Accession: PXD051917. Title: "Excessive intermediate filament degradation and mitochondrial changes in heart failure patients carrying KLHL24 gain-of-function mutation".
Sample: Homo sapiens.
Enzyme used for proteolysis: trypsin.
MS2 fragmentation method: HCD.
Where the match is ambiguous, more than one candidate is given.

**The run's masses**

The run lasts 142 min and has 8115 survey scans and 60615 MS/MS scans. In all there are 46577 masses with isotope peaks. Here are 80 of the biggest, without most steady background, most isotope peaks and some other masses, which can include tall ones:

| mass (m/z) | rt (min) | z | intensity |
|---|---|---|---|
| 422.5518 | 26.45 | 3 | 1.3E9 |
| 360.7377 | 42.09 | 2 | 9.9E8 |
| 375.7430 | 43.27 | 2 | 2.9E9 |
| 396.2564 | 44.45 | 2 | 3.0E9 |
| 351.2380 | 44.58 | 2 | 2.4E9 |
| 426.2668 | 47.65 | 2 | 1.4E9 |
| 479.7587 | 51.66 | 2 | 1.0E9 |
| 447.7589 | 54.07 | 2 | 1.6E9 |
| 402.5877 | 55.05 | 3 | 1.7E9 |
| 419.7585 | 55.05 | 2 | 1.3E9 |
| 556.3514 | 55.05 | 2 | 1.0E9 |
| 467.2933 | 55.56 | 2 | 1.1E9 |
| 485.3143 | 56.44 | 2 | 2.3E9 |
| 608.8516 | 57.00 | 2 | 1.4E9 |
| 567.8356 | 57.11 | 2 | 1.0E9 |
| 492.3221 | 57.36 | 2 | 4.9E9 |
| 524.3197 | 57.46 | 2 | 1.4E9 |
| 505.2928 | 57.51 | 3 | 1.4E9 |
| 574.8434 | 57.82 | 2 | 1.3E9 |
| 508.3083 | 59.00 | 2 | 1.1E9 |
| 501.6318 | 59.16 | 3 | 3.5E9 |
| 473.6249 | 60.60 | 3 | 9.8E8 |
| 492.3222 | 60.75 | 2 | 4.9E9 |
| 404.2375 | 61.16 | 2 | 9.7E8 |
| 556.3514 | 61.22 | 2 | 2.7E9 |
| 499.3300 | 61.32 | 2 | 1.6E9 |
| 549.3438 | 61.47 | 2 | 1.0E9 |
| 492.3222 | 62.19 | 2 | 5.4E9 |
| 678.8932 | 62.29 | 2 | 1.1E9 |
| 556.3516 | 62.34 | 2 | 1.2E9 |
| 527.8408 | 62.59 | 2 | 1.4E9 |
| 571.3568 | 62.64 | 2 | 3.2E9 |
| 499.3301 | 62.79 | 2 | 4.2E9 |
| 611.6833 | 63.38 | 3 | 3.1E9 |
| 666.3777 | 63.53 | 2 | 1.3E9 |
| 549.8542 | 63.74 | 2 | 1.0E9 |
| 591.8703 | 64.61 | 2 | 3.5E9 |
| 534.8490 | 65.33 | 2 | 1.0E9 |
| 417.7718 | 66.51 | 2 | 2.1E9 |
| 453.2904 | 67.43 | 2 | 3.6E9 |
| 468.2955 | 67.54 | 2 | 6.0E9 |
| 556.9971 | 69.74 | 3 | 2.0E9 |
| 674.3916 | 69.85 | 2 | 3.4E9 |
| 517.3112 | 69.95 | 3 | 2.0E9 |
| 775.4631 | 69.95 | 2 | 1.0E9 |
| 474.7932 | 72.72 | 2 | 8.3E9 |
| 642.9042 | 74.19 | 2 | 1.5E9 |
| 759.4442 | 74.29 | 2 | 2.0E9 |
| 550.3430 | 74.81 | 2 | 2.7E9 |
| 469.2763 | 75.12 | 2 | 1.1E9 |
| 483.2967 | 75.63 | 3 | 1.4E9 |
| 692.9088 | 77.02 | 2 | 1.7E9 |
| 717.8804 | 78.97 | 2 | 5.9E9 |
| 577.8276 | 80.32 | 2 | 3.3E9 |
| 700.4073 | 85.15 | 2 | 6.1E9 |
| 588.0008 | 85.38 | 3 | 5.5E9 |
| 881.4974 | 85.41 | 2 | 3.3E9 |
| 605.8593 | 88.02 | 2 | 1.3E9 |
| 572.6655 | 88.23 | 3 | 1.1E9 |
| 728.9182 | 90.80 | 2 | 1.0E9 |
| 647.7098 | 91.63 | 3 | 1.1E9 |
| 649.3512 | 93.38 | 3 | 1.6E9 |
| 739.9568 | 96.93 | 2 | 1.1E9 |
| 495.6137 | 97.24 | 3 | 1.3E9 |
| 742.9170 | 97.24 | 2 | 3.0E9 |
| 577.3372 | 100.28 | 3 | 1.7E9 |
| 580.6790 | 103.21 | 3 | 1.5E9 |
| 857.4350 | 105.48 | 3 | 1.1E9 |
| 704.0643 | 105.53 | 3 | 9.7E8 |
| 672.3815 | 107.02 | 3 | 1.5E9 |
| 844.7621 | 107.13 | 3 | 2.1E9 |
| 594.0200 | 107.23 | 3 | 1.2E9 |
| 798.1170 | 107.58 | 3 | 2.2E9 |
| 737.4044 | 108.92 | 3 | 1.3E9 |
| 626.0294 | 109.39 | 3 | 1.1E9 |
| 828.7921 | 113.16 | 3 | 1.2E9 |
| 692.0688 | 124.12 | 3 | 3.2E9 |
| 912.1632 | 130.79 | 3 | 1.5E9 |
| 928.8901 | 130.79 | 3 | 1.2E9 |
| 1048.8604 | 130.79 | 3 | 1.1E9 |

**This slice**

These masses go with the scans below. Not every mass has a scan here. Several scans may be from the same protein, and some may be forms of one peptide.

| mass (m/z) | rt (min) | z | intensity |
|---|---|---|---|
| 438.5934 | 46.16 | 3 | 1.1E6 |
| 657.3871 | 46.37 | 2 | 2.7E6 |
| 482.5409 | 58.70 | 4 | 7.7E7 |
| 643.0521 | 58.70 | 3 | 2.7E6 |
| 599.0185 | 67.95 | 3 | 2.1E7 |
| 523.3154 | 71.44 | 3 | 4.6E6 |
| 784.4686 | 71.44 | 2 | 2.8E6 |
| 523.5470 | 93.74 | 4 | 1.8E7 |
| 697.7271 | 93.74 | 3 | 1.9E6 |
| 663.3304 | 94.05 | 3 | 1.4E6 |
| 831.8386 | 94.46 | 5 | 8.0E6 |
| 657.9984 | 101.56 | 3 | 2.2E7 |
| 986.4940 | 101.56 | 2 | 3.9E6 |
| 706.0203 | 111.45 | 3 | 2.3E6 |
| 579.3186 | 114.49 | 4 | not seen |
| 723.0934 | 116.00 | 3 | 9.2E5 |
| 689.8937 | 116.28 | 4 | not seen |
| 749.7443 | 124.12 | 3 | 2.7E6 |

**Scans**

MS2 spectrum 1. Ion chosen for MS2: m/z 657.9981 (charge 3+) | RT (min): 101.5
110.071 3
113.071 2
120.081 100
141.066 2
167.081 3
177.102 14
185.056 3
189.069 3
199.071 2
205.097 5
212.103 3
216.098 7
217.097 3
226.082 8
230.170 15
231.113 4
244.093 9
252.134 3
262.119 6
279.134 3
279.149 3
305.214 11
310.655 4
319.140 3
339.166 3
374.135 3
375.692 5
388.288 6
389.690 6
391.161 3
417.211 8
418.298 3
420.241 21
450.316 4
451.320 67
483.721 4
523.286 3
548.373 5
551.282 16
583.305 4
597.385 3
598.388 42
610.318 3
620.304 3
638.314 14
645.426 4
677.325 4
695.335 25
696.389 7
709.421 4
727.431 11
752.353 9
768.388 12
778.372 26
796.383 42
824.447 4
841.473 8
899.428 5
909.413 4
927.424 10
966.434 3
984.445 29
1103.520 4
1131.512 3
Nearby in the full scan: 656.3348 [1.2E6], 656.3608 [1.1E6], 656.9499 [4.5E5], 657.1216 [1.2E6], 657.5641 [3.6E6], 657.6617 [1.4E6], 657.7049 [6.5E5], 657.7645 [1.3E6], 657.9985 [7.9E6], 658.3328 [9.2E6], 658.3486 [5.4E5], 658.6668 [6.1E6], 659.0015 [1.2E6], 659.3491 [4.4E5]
Proposed sequence: (+304.21)-DMSGTMGFNEFK(+304.21)
Estimated confidence: 0.99
Protein: Sorcin (SRI, P30626)
Fragment assignments: imm. F 120.081, int. GF-CO 177.102, int. MG 189.069, int. GF 205.097, int. NE-CO 216.098, int. NE-H2O 226.082, int. NE 244.093, int. FN 262.119, cleaved tag 305.214, int. GFN 319.140, int. FNE 391.161, b1 420.241, y1 451.320, y6^2+ 523.286, b2 551.282, y2 598.388, a3 610.318, b3-H2O 620.304, b3 638.314, b4-H2O 677.325, b4 695.335, y3-H2O 709.421, y3 727.431, a5 768.388, b5-H2O 778.372, b5 796.383, y4-NH3 824.447, y4 841.473, a6 899.428, b6-H2O 909.413, b6 927.424, b7-H2O 966.434, b7 984.445, a8 1103.520, b8 1131.512

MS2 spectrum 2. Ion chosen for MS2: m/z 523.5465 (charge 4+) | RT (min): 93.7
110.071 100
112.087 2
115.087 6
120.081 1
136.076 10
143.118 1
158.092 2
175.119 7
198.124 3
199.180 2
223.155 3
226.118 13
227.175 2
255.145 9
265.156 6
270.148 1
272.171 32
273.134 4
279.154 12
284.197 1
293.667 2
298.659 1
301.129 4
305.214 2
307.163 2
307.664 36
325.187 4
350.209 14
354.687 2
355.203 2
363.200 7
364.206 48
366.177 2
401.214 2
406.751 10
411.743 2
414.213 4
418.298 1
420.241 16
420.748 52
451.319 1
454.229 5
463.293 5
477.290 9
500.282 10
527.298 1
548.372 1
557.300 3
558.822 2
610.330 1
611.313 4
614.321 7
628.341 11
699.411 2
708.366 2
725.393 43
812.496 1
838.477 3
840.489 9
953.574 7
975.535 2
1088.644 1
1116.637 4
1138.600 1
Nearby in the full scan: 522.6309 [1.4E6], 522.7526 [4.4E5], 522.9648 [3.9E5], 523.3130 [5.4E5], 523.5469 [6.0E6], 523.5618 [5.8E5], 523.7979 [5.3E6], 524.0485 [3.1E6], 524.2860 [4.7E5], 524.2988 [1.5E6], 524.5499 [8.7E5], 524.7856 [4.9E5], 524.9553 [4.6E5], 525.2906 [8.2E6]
Proposed sequence: (+304.21)-DHGLLIYHIPQVEPR
Estimated confidence: 0.99
Protein: Small ribosomal subunit protein mS40 (MRPS18B, Q9Y676)
Fragment assignments: imm. H 110.071, imm. R-NH3 112.087, imm. Y 136.076, y1-NH3 158.092, y1 175.119, int. PQ-CO 198.124, int. LL-CO 199.180, int. PQ 226.118, int. LL 227.175, y2-NH3 255.145, b2-H2O^2+ 270.148, y2 272.171, int. YH-CO 273.134, b2^2+ 279.154, int. GLL 284.197, b3-H2O^2+ 298.659, int. YH 301.129, cleaved tag 305.214, b3^2+ 307.664, int. PQV 325.187, y6-NH3^2+ 354.687, b4-H2O^2+ 355.203, y6^2+ 363.200, b4^2+ 364.206, y3 401.214, b5-H2O^2+ 411.743, int. IYH 414.213, b1 420.241, b5^2+ 420.748, int. PQVE 454.229, b6^2+ 477.290, y4 500.282, int. LIYH 527.298, b2 557.300, b7^2+ 558.822, y5-H2O 610.330, y5-NH3 611.313, b3 614.321, y5 628.341, y6-NH3 708.366, y6 725.393, a5 812.496, y7 838.477, b5 840.489, b6 953.574, y8 975.535, a7 1088.644, b7 1116.637, y9 1138.600

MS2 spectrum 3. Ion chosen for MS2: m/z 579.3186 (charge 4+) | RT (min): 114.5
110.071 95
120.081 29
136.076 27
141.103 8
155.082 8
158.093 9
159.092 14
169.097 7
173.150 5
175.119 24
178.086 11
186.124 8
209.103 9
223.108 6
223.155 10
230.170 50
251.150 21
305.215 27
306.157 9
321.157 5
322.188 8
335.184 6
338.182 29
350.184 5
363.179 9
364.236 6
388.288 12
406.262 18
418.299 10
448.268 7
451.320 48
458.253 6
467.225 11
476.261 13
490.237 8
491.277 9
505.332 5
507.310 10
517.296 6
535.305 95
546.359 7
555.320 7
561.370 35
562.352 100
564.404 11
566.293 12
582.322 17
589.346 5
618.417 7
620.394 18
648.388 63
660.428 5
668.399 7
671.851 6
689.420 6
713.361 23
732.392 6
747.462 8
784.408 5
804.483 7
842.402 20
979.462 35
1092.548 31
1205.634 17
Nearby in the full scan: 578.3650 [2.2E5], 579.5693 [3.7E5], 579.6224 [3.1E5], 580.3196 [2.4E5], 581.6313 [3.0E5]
Proposed sequence: (+304.21)-TELVGPAHLIHEFVEYR
Estimated confidence: 0.99
Protein: Apoptotic protease-activating factor 1 (APAF1, O14727)
Fragment assignments: imm. H 110.071, imm. F 120.081, imm. Y 136.076, int. PA-CO 141.103, int. GP 155.082, y1-NH3 158.093, int. PA 169.097, y1 175.119, int. AH 209.103, int. HL-CO 223.155, int. HL 251.150, cleaved tag 305.215, int. PAH 306.157, y2-NH3 321.157, int. AHL 322.188, y2 338.182, int. GPAH 363.179, int. HLI 364.236, b1 406.262, y3 467.225, y7^2+ 490.237, a2 507.310, b2-H2O 517.296, b2 535.305, b8^2+ 555.320, y4 566.293, a3 620.394, b3 648.388, b10^2+ 668.399, y10^2+ 671.851, y5 713.361, b4 747.462, y13^2+ 784.408, b5 804.483, y6 842.402, y7 979.462, y8 1092.548, y9 1205.634

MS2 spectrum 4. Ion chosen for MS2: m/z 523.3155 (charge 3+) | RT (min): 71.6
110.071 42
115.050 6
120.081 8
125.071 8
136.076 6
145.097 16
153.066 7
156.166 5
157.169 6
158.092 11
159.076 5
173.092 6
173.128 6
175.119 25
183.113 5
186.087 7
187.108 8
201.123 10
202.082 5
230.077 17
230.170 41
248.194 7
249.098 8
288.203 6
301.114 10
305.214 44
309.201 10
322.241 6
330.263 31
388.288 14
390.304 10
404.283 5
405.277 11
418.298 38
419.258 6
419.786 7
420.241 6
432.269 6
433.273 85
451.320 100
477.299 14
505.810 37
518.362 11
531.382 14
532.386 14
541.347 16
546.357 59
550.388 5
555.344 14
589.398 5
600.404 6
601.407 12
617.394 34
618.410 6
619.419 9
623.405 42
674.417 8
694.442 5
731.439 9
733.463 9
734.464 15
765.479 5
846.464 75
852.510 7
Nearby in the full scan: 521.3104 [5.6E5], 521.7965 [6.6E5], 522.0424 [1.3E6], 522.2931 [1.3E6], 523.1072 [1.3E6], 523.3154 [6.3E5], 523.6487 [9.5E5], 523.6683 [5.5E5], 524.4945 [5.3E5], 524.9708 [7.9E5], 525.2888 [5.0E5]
Proposed sequence: (+304.21)-QIAGGDVTAK(+304.21)
Estimated confidence: 0.99
Protein: Isoform 2 of Integrator complex subunit 3 (INTS3, Q68E01-2)
Fragment assignments: int. GG 115.050, int. TA-CO 145.097, int. TA 173.092, int. VT-CO 173.128, int. VT-H2O 183.113, int. AGG 186.087, int. VT 201.123, int. GGD 230.077, int. AGGD 301.114, cleaved tag 305.214, a1 405.277, y5^2+ 419.258, b1 433.273, y1 451.320, a2 518.362, b2 546.357, a3 589.398, b3 617.394, y3 623.405, b4 674.417, b5 731.439, b6 846.464

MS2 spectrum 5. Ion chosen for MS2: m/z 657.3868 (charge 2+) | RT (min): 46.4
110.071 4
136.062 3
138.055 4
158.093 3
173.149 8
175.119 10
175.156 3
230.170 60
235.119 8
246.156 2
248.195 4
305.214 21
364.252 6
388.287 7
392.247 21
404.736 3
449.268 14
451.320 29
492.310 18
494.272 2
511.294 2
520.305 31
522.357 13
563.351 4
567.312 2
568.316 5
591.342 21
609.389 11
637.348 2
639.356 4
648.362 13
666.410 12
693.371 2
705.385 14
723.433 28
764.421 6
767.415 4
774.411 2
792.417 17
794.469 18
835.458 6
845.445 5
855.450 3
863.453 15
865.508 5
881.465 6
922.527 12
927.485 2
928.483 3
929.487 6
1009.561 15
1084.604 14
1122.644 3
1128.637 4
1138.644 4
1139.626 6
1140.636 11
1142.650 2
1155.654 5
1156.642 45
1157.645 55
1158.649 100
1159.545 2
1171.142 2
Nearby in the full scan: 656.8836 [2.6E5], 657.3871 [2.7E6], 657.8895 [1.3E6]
Proposed sequence: (+304.21)-SGAAGGSAK(+304.21)
Estimated confidence: 0.99
Protein: Leukocyte receptor cluster member 8 (LENG8, Q96PV6)
Fragment assignments: cleaved tag 305.214, a1 364.252, b1 392.247, b2 449.268, y1 451.320, a3 492.310, b3 520.305, y2 522.357, a4 563.351, b4 591.342, y3 609.389, b5 648.362, y4 666.410, b6 705.385, y5 723.433, a7 764.421, b7-H2O 774.411, b7 792.417, y6 794.469, a8 835.458, b8-H2O 845.445, b8 863.453, y7 865.508, y8 922.527

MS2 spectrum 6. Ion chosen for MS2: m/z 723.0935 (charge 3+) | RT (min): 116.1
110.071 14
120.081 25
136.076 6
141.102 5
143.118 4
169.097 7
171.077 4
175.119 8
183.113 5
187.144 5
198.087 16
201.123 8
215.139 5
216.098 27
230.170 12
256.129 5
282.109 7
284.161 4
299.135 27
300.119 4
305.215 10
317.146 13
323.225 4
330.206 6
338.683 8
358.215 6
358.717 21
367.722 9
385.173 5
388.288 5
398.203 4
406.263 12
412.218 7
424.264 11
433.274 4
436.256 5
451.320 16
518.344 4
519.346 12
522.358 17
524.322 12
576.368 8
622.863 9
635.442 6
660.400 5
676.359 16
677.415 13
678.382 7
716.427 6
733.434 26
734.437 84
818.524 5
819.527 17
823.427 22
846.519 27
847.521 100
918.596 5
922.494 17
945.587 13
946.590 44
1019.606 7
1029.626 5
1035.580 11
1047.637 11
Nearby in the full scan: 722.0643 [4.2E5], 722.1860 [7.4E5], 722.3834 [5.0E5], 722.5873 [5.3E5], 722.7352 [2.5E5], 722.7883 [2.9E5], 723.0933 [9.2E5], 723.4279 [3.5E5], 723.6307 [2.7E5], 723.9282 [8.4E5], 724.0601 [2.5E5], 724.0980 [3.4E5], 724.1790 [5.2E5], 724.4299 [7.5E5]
Proposed sequence: (+304.21)-NQEFVLLPASEIAK(+304.21)
Estimated confidence: 0.99
Protein: Kelch-like protein 5 (KLHL5, Q96PQ7)
Fragment assignments: imm. F 120.081, cleaved tag 305.215, y1 451.320, y2 522.358, y3 635.442, b3 676.359, b4 823.427, b5 922.494, y7 1019.606, b6 1035.580

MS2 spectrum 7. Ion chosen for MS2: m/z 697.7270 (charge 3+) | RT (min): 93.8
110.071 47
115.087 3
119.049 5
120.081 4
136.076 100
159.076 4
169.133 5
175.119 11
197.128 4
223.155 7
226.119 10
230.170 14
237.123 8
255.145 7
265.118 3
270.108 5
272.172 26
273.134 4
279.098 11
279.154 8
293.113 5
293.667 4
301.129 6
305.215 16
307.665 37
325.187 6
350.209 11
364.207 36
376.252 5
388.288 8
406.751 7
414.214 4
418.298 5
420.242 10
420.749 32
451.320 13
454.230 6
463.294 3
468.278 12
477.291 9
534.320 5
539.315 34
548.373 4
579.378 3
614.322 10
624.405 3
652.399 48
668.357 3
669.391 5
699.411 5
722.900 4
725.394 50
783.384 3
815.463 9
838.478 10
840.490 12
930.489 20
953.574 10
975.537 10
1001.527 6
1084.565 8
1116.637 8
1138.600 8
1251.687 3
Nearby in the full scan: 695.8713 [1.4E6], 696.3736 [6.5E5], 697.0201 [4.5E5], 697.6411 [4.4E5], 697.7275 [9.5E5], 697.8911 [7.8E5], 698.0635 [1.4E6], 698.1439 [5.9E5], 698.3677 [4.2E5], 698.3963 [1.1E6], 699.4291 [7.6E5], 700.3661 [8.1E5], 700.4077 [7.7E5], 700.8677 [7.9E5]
The same neutral mass as scan 2, in a different charge state and at about the same time. The peaks in common include scan 2's b6^2+, b7, y1, y2, y6, y7, y8 and y9.
Proposed sequence: (+304.21)-DHGLLIYHIPQVEPR
Estimated confidence: 0.99
Protein: Small ribosomal subunit protein mS40 (MRPS18B, Q9Y676)
Fragment assignments: imm. H 110.071, imm. Y 136.076, y1 175.119, int. PQ 226.119, y2-NH3 255.145, y2 272.172, int. YH-CO 273.134, b2^2+ 279.154, int. YH 301.129, cleaved tag 305.215, b3^2+ 307.665, int. PQV 325.187, b4^2+ 364.207, int. IYH 414.214, b1 420.242, b5^2+ 420.749, int. PQVE 454.230, b6^2+ 477.291, b3 614.322, y6 725.394, y7 838.478, b5 840.490, b6 953.574, y8 975.537, b7 1116.637, y9 1138.600, y10 1251.687

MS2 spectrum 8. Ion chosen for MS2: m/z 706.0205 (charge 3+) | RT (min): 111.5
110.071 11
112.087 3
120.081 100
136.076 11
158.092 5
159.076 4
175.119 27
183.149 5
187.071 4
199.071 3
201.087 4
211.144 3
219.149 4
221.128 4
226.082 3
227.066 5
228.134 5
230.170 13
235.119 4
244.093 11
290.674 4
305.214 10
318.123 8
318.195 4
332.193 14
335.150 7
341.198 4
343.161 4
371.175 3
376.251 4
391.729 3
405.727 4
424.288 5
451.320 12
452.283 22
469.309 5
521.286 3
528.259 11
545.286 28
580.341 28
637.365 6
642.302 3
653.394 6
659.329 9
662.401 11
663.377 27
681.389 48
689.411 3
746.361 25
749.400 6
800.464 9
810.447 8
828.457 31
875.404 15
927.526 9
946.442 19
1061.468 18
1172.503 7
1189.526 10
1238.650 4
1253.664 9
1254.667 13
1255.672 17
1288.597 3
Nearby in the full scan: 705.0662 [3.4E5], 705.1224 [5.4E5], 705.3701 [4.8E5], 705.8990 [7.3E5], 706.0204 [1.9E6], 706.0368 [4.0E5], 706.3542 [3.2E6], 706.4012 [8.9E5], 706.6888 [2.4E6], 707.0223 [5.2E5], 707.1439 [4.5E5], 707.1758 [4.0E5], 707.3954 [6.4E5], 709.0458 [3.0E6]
Proposed sequence: (+304.21)-FQTFVQDAESNPLC(+57.02)R
Estimated confidence: 0.99
Protein: Rho guanine nucleotide exchange factor 12 (ARHGEF12, Q9NZN5)
Fragment assignments: imm. R-NH3 112.087, imm. F 120.081, y1-NH3 158.092, int. DA-CO 159.076, y1 175.119, int. PL-CO 183.149, int. DA 187.071, int. AE 201.087, int. PL 211.144, int. VQ 228.134, int. QD 244.093, cleaved tag 305.214, y2-NH3 318.123, y2 335.150, int. VQD 343.161, int. PLC(+57.02) 371.175, a1 424.288, b1 452.283, y4-NH3 528.259, y4 545.286, b2 580.341, y5-NH3 642.302, a3 653.394, y5 659.329, b3-H2O 663.377, b3 681.389, y6 746.361, a4 800.464, b4-H2O 810.447, b4 828.457, y7 875.404, b5 927.526, y8 946.442, y9 1061.468, y10-NH3 1172.503, y10 1189.526, y11 1288.597

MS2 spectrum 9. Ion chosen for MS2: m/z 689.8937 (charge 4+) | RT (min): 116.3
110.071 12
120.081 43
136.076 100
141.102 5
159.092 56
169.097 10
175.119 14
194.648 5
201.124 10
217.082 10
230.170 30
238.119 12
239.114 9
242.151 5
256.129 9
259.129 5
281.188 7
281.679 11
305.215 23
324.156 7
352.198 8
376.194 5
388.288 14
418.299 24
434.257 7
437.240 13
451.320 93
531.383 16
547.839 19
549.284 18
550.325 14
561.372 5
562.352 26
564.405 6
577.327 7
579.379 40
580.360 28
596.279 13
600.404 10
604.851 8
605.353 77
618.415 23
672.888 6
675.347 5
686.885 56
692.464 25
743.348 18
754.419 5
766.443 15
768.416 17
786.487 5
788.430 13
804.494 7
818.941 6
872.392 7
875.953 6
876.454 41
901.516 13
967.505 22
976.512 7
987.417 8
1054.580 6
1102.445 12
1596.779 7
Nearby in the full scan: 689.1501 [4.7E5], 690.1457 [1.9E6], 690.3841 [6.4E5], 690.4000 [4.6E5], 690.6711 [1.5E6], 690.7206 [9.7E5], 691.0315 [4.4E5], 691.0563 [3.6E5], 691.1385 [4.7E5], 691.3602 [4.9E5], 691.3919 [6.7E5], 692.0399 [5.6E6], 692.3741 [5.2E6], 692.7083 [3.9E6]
Proposed sequence: (+304.21)-EDIK(+304.21)DYYTDLSILQK(+304.21)
Estimated confidence: 0.99
Protein: Apoptotic protease-activating factor 1 (APAF1, O14727)
Fragment assignments: imm. Y 136.076, int. LS 201.124, int. TD 217.082, int. LQ 242.151, y2-NH3^2+ 281.679, cleaved tag 305.215, b1 434.257, y1 451.320, b4^2+ 547.839, b2 549.284, y2-H2O 561.372, y2-NH3 562.352, y2 579.379, b5^2+ 605.353, b6^2+ 686.885, y3 692.464, b7^2+ 768.416, b8^2+ 818.941, b9^2+ 876.454, b11-H2O^2+ 967.505, b11^2+ 976.512

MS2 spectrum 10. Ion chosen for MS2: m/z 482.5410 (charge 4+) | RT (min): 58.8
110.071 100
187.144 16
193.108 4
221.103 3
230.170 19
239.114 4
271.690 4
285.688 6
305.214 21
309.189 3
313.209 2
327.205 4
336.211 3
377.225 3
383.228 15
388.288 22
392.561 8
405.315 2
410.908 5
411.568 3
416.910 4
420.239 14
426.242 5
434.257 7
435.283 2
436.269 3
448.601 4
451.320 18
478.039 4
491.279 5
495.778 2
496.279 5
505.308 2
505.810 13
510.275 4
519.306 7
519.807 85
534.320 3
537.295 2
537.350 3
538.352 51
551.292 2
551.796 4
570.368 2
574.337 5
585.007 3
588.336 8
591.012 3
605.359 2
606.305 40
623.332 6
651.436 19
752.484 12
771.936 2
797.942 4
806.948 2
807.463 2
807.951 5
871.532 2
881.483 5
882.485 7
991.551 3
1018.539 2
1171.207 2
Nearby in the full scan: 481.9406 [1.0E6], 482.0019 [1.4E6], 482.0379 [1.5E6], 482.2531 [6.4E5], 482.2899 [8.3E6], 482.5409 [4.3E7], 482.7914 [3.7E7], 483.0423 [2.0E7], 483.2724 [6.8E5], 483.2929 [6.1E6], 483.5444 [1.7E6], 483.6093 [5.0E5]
Proposed sequence: (+304.21)-EGDK(+304.21)HTLSK(+304.21)
Estimated confidence: 0.99
Protein: Protein S100-A6 (S100A6, P06703)
Fragment assignments: imm. H 110.071, int. HT-H2O 221.103, int. HT 239.114, cleaved tag 305.214, b5^3+ 392.561, b6^3+ 426.242, b1 434.257, y5-H2O^2+ 436.269, y1 451.320, prec-H2O^4+ 478.039, b2 491.279, b4^2+ 519.807, y2 538.352, int. K(+304.21)H 570.368, b5^2+ 588.336, int. GDK(+304.21) 605.359, b3 606.305, y3 651.436, y4 752.484, y5-H2O 871.532

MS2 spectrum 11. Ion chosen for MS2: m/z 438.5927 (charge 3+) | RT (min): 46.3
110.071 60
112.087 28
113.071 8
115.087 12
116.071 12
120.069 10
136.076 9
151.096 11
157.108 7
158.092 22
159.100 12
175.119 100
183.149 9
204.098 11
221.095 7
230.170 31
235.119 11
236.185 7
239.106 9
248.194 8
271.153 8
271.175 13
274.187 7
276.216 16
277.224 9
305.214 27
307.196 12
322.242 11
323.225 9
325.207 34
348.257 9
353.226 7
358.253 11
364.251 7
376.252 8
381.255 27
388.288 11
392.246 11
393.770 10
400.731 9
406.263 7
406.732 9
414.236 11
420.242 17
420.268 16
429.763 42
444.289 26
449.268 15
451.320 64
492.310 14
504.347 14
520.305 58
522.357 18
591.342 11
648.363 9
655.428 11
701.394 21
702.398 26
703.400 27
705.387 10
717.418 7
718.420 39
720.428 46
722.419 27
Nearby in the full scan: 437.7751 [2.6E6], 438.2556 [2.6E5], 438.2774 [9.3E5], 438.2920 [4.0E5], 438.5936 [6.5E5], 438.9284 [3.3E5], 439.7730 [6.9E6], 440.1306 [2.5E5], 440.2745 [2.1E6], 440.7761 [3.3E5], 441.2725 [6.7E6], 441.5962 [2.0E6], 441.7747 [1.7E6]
The same neutral mass as scan 5, in a different charge state and at about the same time. The peaks in common include that scan's b1, b2, b3, b4, b5, b6, y1 and y2.
Proposed sequence: (+304.21)-SGAAGGSAK(+304.21)
Estimated confidence: 0.99
Protein: Leukocyte receptor cluster member 8 (LENG8, Q96PV6)
Fragment assignments: cleaved tag 305.214, a1 364.251, b1 392.246, b2 449.268, y1 451.320, a3 492.310, y2-H2O 504.347, b3 520.305, y2 522.357, b4 591.342, b5 648.363, b6 705.387

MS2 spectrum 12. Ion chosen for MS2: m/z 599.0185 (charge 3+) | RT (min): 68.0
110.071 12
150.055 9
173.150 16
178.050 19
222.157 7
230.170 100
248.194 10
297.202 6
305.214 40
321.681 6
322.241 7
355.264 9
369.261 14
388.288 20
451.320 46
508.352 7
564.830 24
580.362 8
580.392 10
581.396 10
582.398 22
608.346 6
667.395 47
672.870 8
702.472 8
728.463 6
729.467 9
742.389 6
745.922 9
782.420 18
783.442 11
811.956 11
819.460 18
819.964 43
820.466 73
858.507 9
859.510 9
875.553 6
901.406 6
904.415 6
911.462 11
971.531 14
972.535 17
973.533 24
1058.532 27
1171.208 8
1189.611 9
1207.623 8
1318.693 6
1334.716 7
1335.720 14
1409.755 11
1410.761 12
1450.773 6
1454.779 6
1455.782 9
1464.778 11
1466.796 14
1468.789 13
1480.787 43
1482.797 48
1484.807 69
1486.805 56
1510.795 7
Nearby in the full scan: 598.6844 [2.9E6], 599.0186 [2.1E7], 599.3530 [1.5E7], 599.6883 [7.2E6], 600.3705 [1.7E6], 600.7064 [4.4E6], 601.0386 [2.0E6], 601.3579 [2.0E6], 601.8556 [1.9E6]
Proposed sequence: (+304.21)-K(+304.21)FEDSEK(+304.21)
Estimated confidence: 0.99
Protein: Signal recognition particle receptor subunit alpha (SRPRA, P08240)
Fragment assignments: cleaved tag 305.214, b1^2+ 369.261, y1 451.320, b4^2+ 564.830, y2 580.362, b5^2+ 608.346, y3 667.395, b6^2+ 672.870, y4 782.420, y5 911.462, y6 1058.532

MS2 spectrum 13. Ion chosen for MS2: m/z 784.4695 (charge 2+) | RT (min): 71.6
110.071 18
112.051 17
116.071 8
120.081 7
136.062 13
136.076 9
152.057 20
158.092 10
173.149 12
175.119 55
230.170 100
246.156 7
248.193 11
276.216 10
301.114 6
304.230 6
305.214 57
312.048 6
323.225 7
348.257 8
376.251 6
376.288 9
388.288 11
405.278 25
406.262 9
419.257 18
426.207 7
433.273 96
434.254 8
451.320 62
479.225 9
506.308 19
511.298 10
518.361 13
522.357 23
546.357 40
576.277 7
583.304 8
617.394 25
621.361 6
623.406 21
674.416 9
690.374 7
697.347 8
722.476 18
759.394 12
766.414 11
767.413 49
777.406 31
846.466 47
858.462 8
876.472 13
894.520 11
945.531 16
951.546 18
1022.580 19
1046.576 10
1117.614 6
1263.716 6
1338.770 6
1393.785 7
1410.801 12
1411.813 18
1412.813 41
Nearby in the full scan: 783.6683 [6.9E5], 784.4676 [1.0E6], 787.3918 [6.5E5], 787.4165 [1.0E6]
The same neutral mass as scan 4, in a different charge state and at about the same time. The peaks in common include scan 4's b1, b2, b3, b4, b6, y1, y3 and y5^2+.
Proposed sequence: (+304.21)-QIAGGDVTAK(+304.21)
Estimated confidence: 0.99
Protein: Isoform 2 of Integrator complex subunit 3 (INTS3, Q68E01-2)
Fragment assignments: int. AGGD 301.114, cleaved tag 305.214, a1 405.278, y5^2+ 419.257, b1 433.273, y1 451.320, a2 518.361, y2 522.357, b2 546.357, b3 617.394, y3 623.406, b4 674.416, y4 722.476, b6 846.466, y6 894.520, b7 945.531, y7 951.546, y8 1022.580, b8 1046.576, b9 1117.614

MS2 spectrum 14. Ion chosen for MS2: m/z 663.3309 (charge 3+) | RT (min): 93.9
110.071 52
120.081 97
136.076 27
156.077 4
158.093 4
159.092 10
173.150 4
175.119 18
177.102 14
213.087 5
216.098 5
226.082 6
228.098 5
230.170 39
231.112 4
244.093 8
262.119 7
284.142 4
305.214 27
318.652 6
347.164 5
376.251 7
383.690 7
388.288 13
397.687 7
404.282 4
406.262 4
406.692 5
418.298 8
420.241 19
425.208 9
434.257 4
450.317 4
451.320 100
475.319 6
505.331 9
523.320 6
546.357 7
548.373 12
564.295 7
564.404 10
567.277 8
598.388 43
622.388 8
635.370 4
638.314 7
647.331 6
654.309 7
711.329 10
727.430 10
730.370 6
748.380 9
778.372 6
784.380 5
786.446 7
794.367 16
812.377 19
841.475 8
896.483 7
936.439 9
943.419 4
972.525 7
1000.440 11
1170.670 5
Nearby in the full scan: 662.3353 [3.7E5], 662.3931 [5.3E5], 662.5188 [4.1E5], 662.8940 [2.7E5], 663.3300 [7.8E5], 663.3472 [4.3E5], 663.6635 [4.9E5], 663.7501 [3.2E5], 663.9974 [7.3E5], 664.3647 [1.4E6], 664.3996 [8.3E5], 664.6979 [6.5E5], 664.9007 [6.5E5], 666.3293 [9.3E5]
Against scan 1, this peptide measures about 16.00 Da heavier. The peaks in common include that scan's b1, y1, y2, y3 and y4. Moved by the same mass: scan 1's b2 to 567.277, b3 to 654.309, b4 to 711.329, b5 to 812.377, b6 to 943.419.
Proposed sequence: (+304.21)-DM(+15.99)SGTMGFNEFK(+304.21)
Estimated confidence: 0.99
Protein: Sorcin (SRI, P30626)
Fragment assignments: imm. F 120.081, int. NE-CO 216.098, int. NE-H2O 226.082, int. NE 244.093, int. FN 262.119, cleaved tag 305.214, b1 420.241, y1 451.320, b2 567.277, y2 598.388, b4-CH4SO 647.331, b3 654.309, b4 711.329, y3 727.430, b5-CH4SO 748.380, a5 784.380, b5-H2O 794.367, b5 812.377, y4 841.475, b7-CH4SO 936.439, b6 943.419, b7 1000.440

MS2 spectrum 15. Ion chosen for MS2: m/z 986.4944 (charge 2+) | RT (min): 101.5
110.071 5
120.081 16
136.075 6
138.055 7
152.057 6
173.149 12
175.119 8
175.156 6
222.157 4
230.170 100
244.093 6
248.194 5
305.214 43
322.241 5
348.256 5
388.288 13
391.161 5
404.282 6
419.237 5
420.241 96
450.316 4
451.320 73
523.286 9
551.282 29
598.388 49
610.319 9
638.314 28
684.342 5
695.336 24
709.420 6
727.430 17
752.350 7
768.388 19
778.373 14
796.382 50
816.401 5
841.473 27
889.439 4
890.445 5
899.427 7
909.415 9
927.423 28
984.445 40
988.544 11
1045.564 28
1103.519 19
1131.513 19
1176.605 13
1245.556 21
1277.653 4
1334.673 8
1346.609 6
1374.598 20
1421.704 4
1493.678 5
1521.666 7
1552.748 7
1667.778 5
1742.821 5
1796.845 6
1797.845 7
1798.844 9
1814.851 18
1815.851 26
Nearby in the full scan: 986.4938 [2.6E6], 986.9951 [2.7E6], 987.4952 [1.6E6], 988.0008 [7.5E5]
The same neutral mass as scan 1, in a different charge state and at about the same time. Recurring here: scan 1's b6, b7, b8, y1, y2, y3, y4 and y6^2+.
Proposed sequence: (+304.21)-DMSGTMGFNEFK(+304.21)
Estimated confidence: 0.99
Protein: Sorcin (SRI, P30626)
Fragment assignments: imm. F 120.081, int. NE 244.093, cleaved tag 305.214, int. FNE 391.161, b1 420.241, y1 451.320, y6^2+ 523.286, b2 551.282, y2 598.388, a3 610.319, b3 638.314, b4 695.336, y3-H2O 709.420, y3 727.430, a5 768.388, b5-H2O 778.373, b5 796.382, y4 841.473, a6 899.427, b6-H2O 909.415, b6 927.423, b7 984.445, y5 988.544, y6 1045.564, a8 1103.519, b8 1131.513, y7 1176.605, b9 1245.556, y8 1277.653, y9 1334.673, a10 1346.609, b10 1374.598, y10 1421.704, a11 1493.678, b11 1521.666, y11 1552.748

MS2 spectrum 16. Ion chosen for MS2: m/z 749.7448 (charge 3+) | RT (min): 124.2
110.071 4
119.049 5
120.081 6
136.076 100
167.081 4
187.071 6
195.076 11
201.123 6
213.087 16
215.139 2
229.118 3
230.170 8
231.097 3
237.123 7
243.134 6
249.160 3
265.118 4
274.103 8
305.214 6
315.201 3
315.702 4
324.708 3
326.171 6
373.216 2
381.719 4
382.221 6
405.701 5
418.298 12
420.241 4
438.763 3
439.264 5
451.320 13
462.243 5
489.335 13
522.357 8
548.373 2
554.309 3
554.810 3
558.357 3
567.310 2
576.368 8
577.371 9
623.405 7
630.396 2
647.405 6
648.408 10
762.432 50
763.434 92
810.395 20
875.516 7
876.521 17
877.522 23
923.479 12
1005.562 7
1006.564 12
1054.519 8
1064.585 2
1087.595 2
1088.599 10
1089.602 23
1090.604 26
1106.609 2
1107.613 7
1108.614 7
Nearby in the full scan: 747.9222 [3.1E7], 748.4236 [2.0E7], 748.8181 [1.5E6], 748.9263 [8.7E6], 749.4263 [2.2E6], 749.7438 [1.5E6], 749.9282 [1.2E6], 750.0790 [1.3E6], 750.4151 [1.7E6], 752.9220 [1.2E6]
Proposed sequence: (+304.21)-DFQDLMLASGELTAK(+304.21)
Estimated confidence: 0.90
Protein: Methylmalonic aciduria type A protein, mitochondrial (MMAA, Q8IVH4)
Fragment assignments: imm. F 120.081, cleaved tag 305.214, b1 420.241, y1 451.320, y2 522.357, b2 567.310, y3 623.405, b4 810.395, b5 923.479, b6 1054.519

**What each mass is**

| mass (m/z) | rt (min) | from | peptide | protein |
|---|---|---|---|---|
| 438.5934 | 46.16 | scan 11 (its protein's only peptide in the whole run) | (+304.21)-SGAAGGSAK(+304.21) | LENG8 (rests on one peptide) |
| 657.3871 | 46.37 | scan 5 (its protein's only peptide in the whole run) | (+304.21)-SGAAGGSAK(+304.21) | LENG8 (rests on one peptide) |
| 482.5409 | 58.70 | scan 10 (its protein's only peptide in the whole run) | (+304.21)-EGDK(+304.21)HTLSK(+304.21) | S100A6 (rests on one peptide) |
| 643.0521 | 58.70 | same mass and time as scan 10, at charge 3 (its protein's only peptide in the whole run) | (+304.21)-EGDK(+304.21)HTLSK(+304.21) | S100A6 (rests on one peptide) |
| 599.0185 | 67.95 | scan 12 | (+304.21)-K(+304.21)FEDSEK(+304.21) | SRPRA |
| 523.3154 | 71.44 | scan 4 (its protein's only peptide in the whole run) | (+304.21)-QIAGGDVTAK(+304.21) | INTS3 (rests on one peptide) |
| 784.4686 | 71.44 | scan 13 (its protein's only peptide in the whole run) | (+304.21)-QIAGGDVTAK(+304.21) | INTS3 (rests on one peptide) |
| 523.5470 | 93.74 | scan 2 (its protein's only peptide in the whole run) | (+304.21)-DHGLLIYHIPQVEPR | MRPS18B (rests on one peptide) |
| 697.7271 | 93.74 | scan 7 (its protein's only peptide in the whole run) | (+304.21)-DHGLLIYHIPQVEPR | MRPS18B (rests on one peptide) |
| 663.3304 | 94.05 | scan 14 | (+304.21)-DM(+15.99)SGTMGFNEFK(+304.21) | SRI |
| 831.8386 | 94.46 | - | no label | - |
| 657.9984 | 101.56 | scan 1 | (+304.21)-DMSGTMGFNEFK(+304.21) | SRI |
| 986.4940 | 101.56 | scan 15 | (+304.21)-DMSGTMGFNEFK(+304.21) | SRI |
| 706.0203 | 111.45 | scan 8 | (+304.21)-FQTFVQDAESNPLC(+57.02)R | ARHGEF12 |
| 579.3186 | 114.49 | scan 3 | (+304.21)-TELVGPAHLIHEFVEYR | APAF1 |
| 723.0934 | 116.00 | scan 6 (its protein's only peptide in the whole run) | (+304.21)-NQEFVLLPASEIAK(+304.21) | KLHL5 (rests on one peptide) |
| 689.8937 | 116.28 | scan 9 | (+304.21)-EDIK(+304.21)DYYTDLSILQK(+304.21) | APAF1 |
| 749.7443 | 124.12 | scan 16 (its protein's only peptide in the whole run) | (+304.21)-DFQDLMLASGELTAK(+304.21) | MMAA (rests on one peptide) |

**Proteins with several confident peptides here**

- Scans 3 and 9: 2 peptides of Apoptotic protease-activating factor 1 (APAF1, O14727). These scans cover residues 377-391 and 514-530 of its 1248 residues.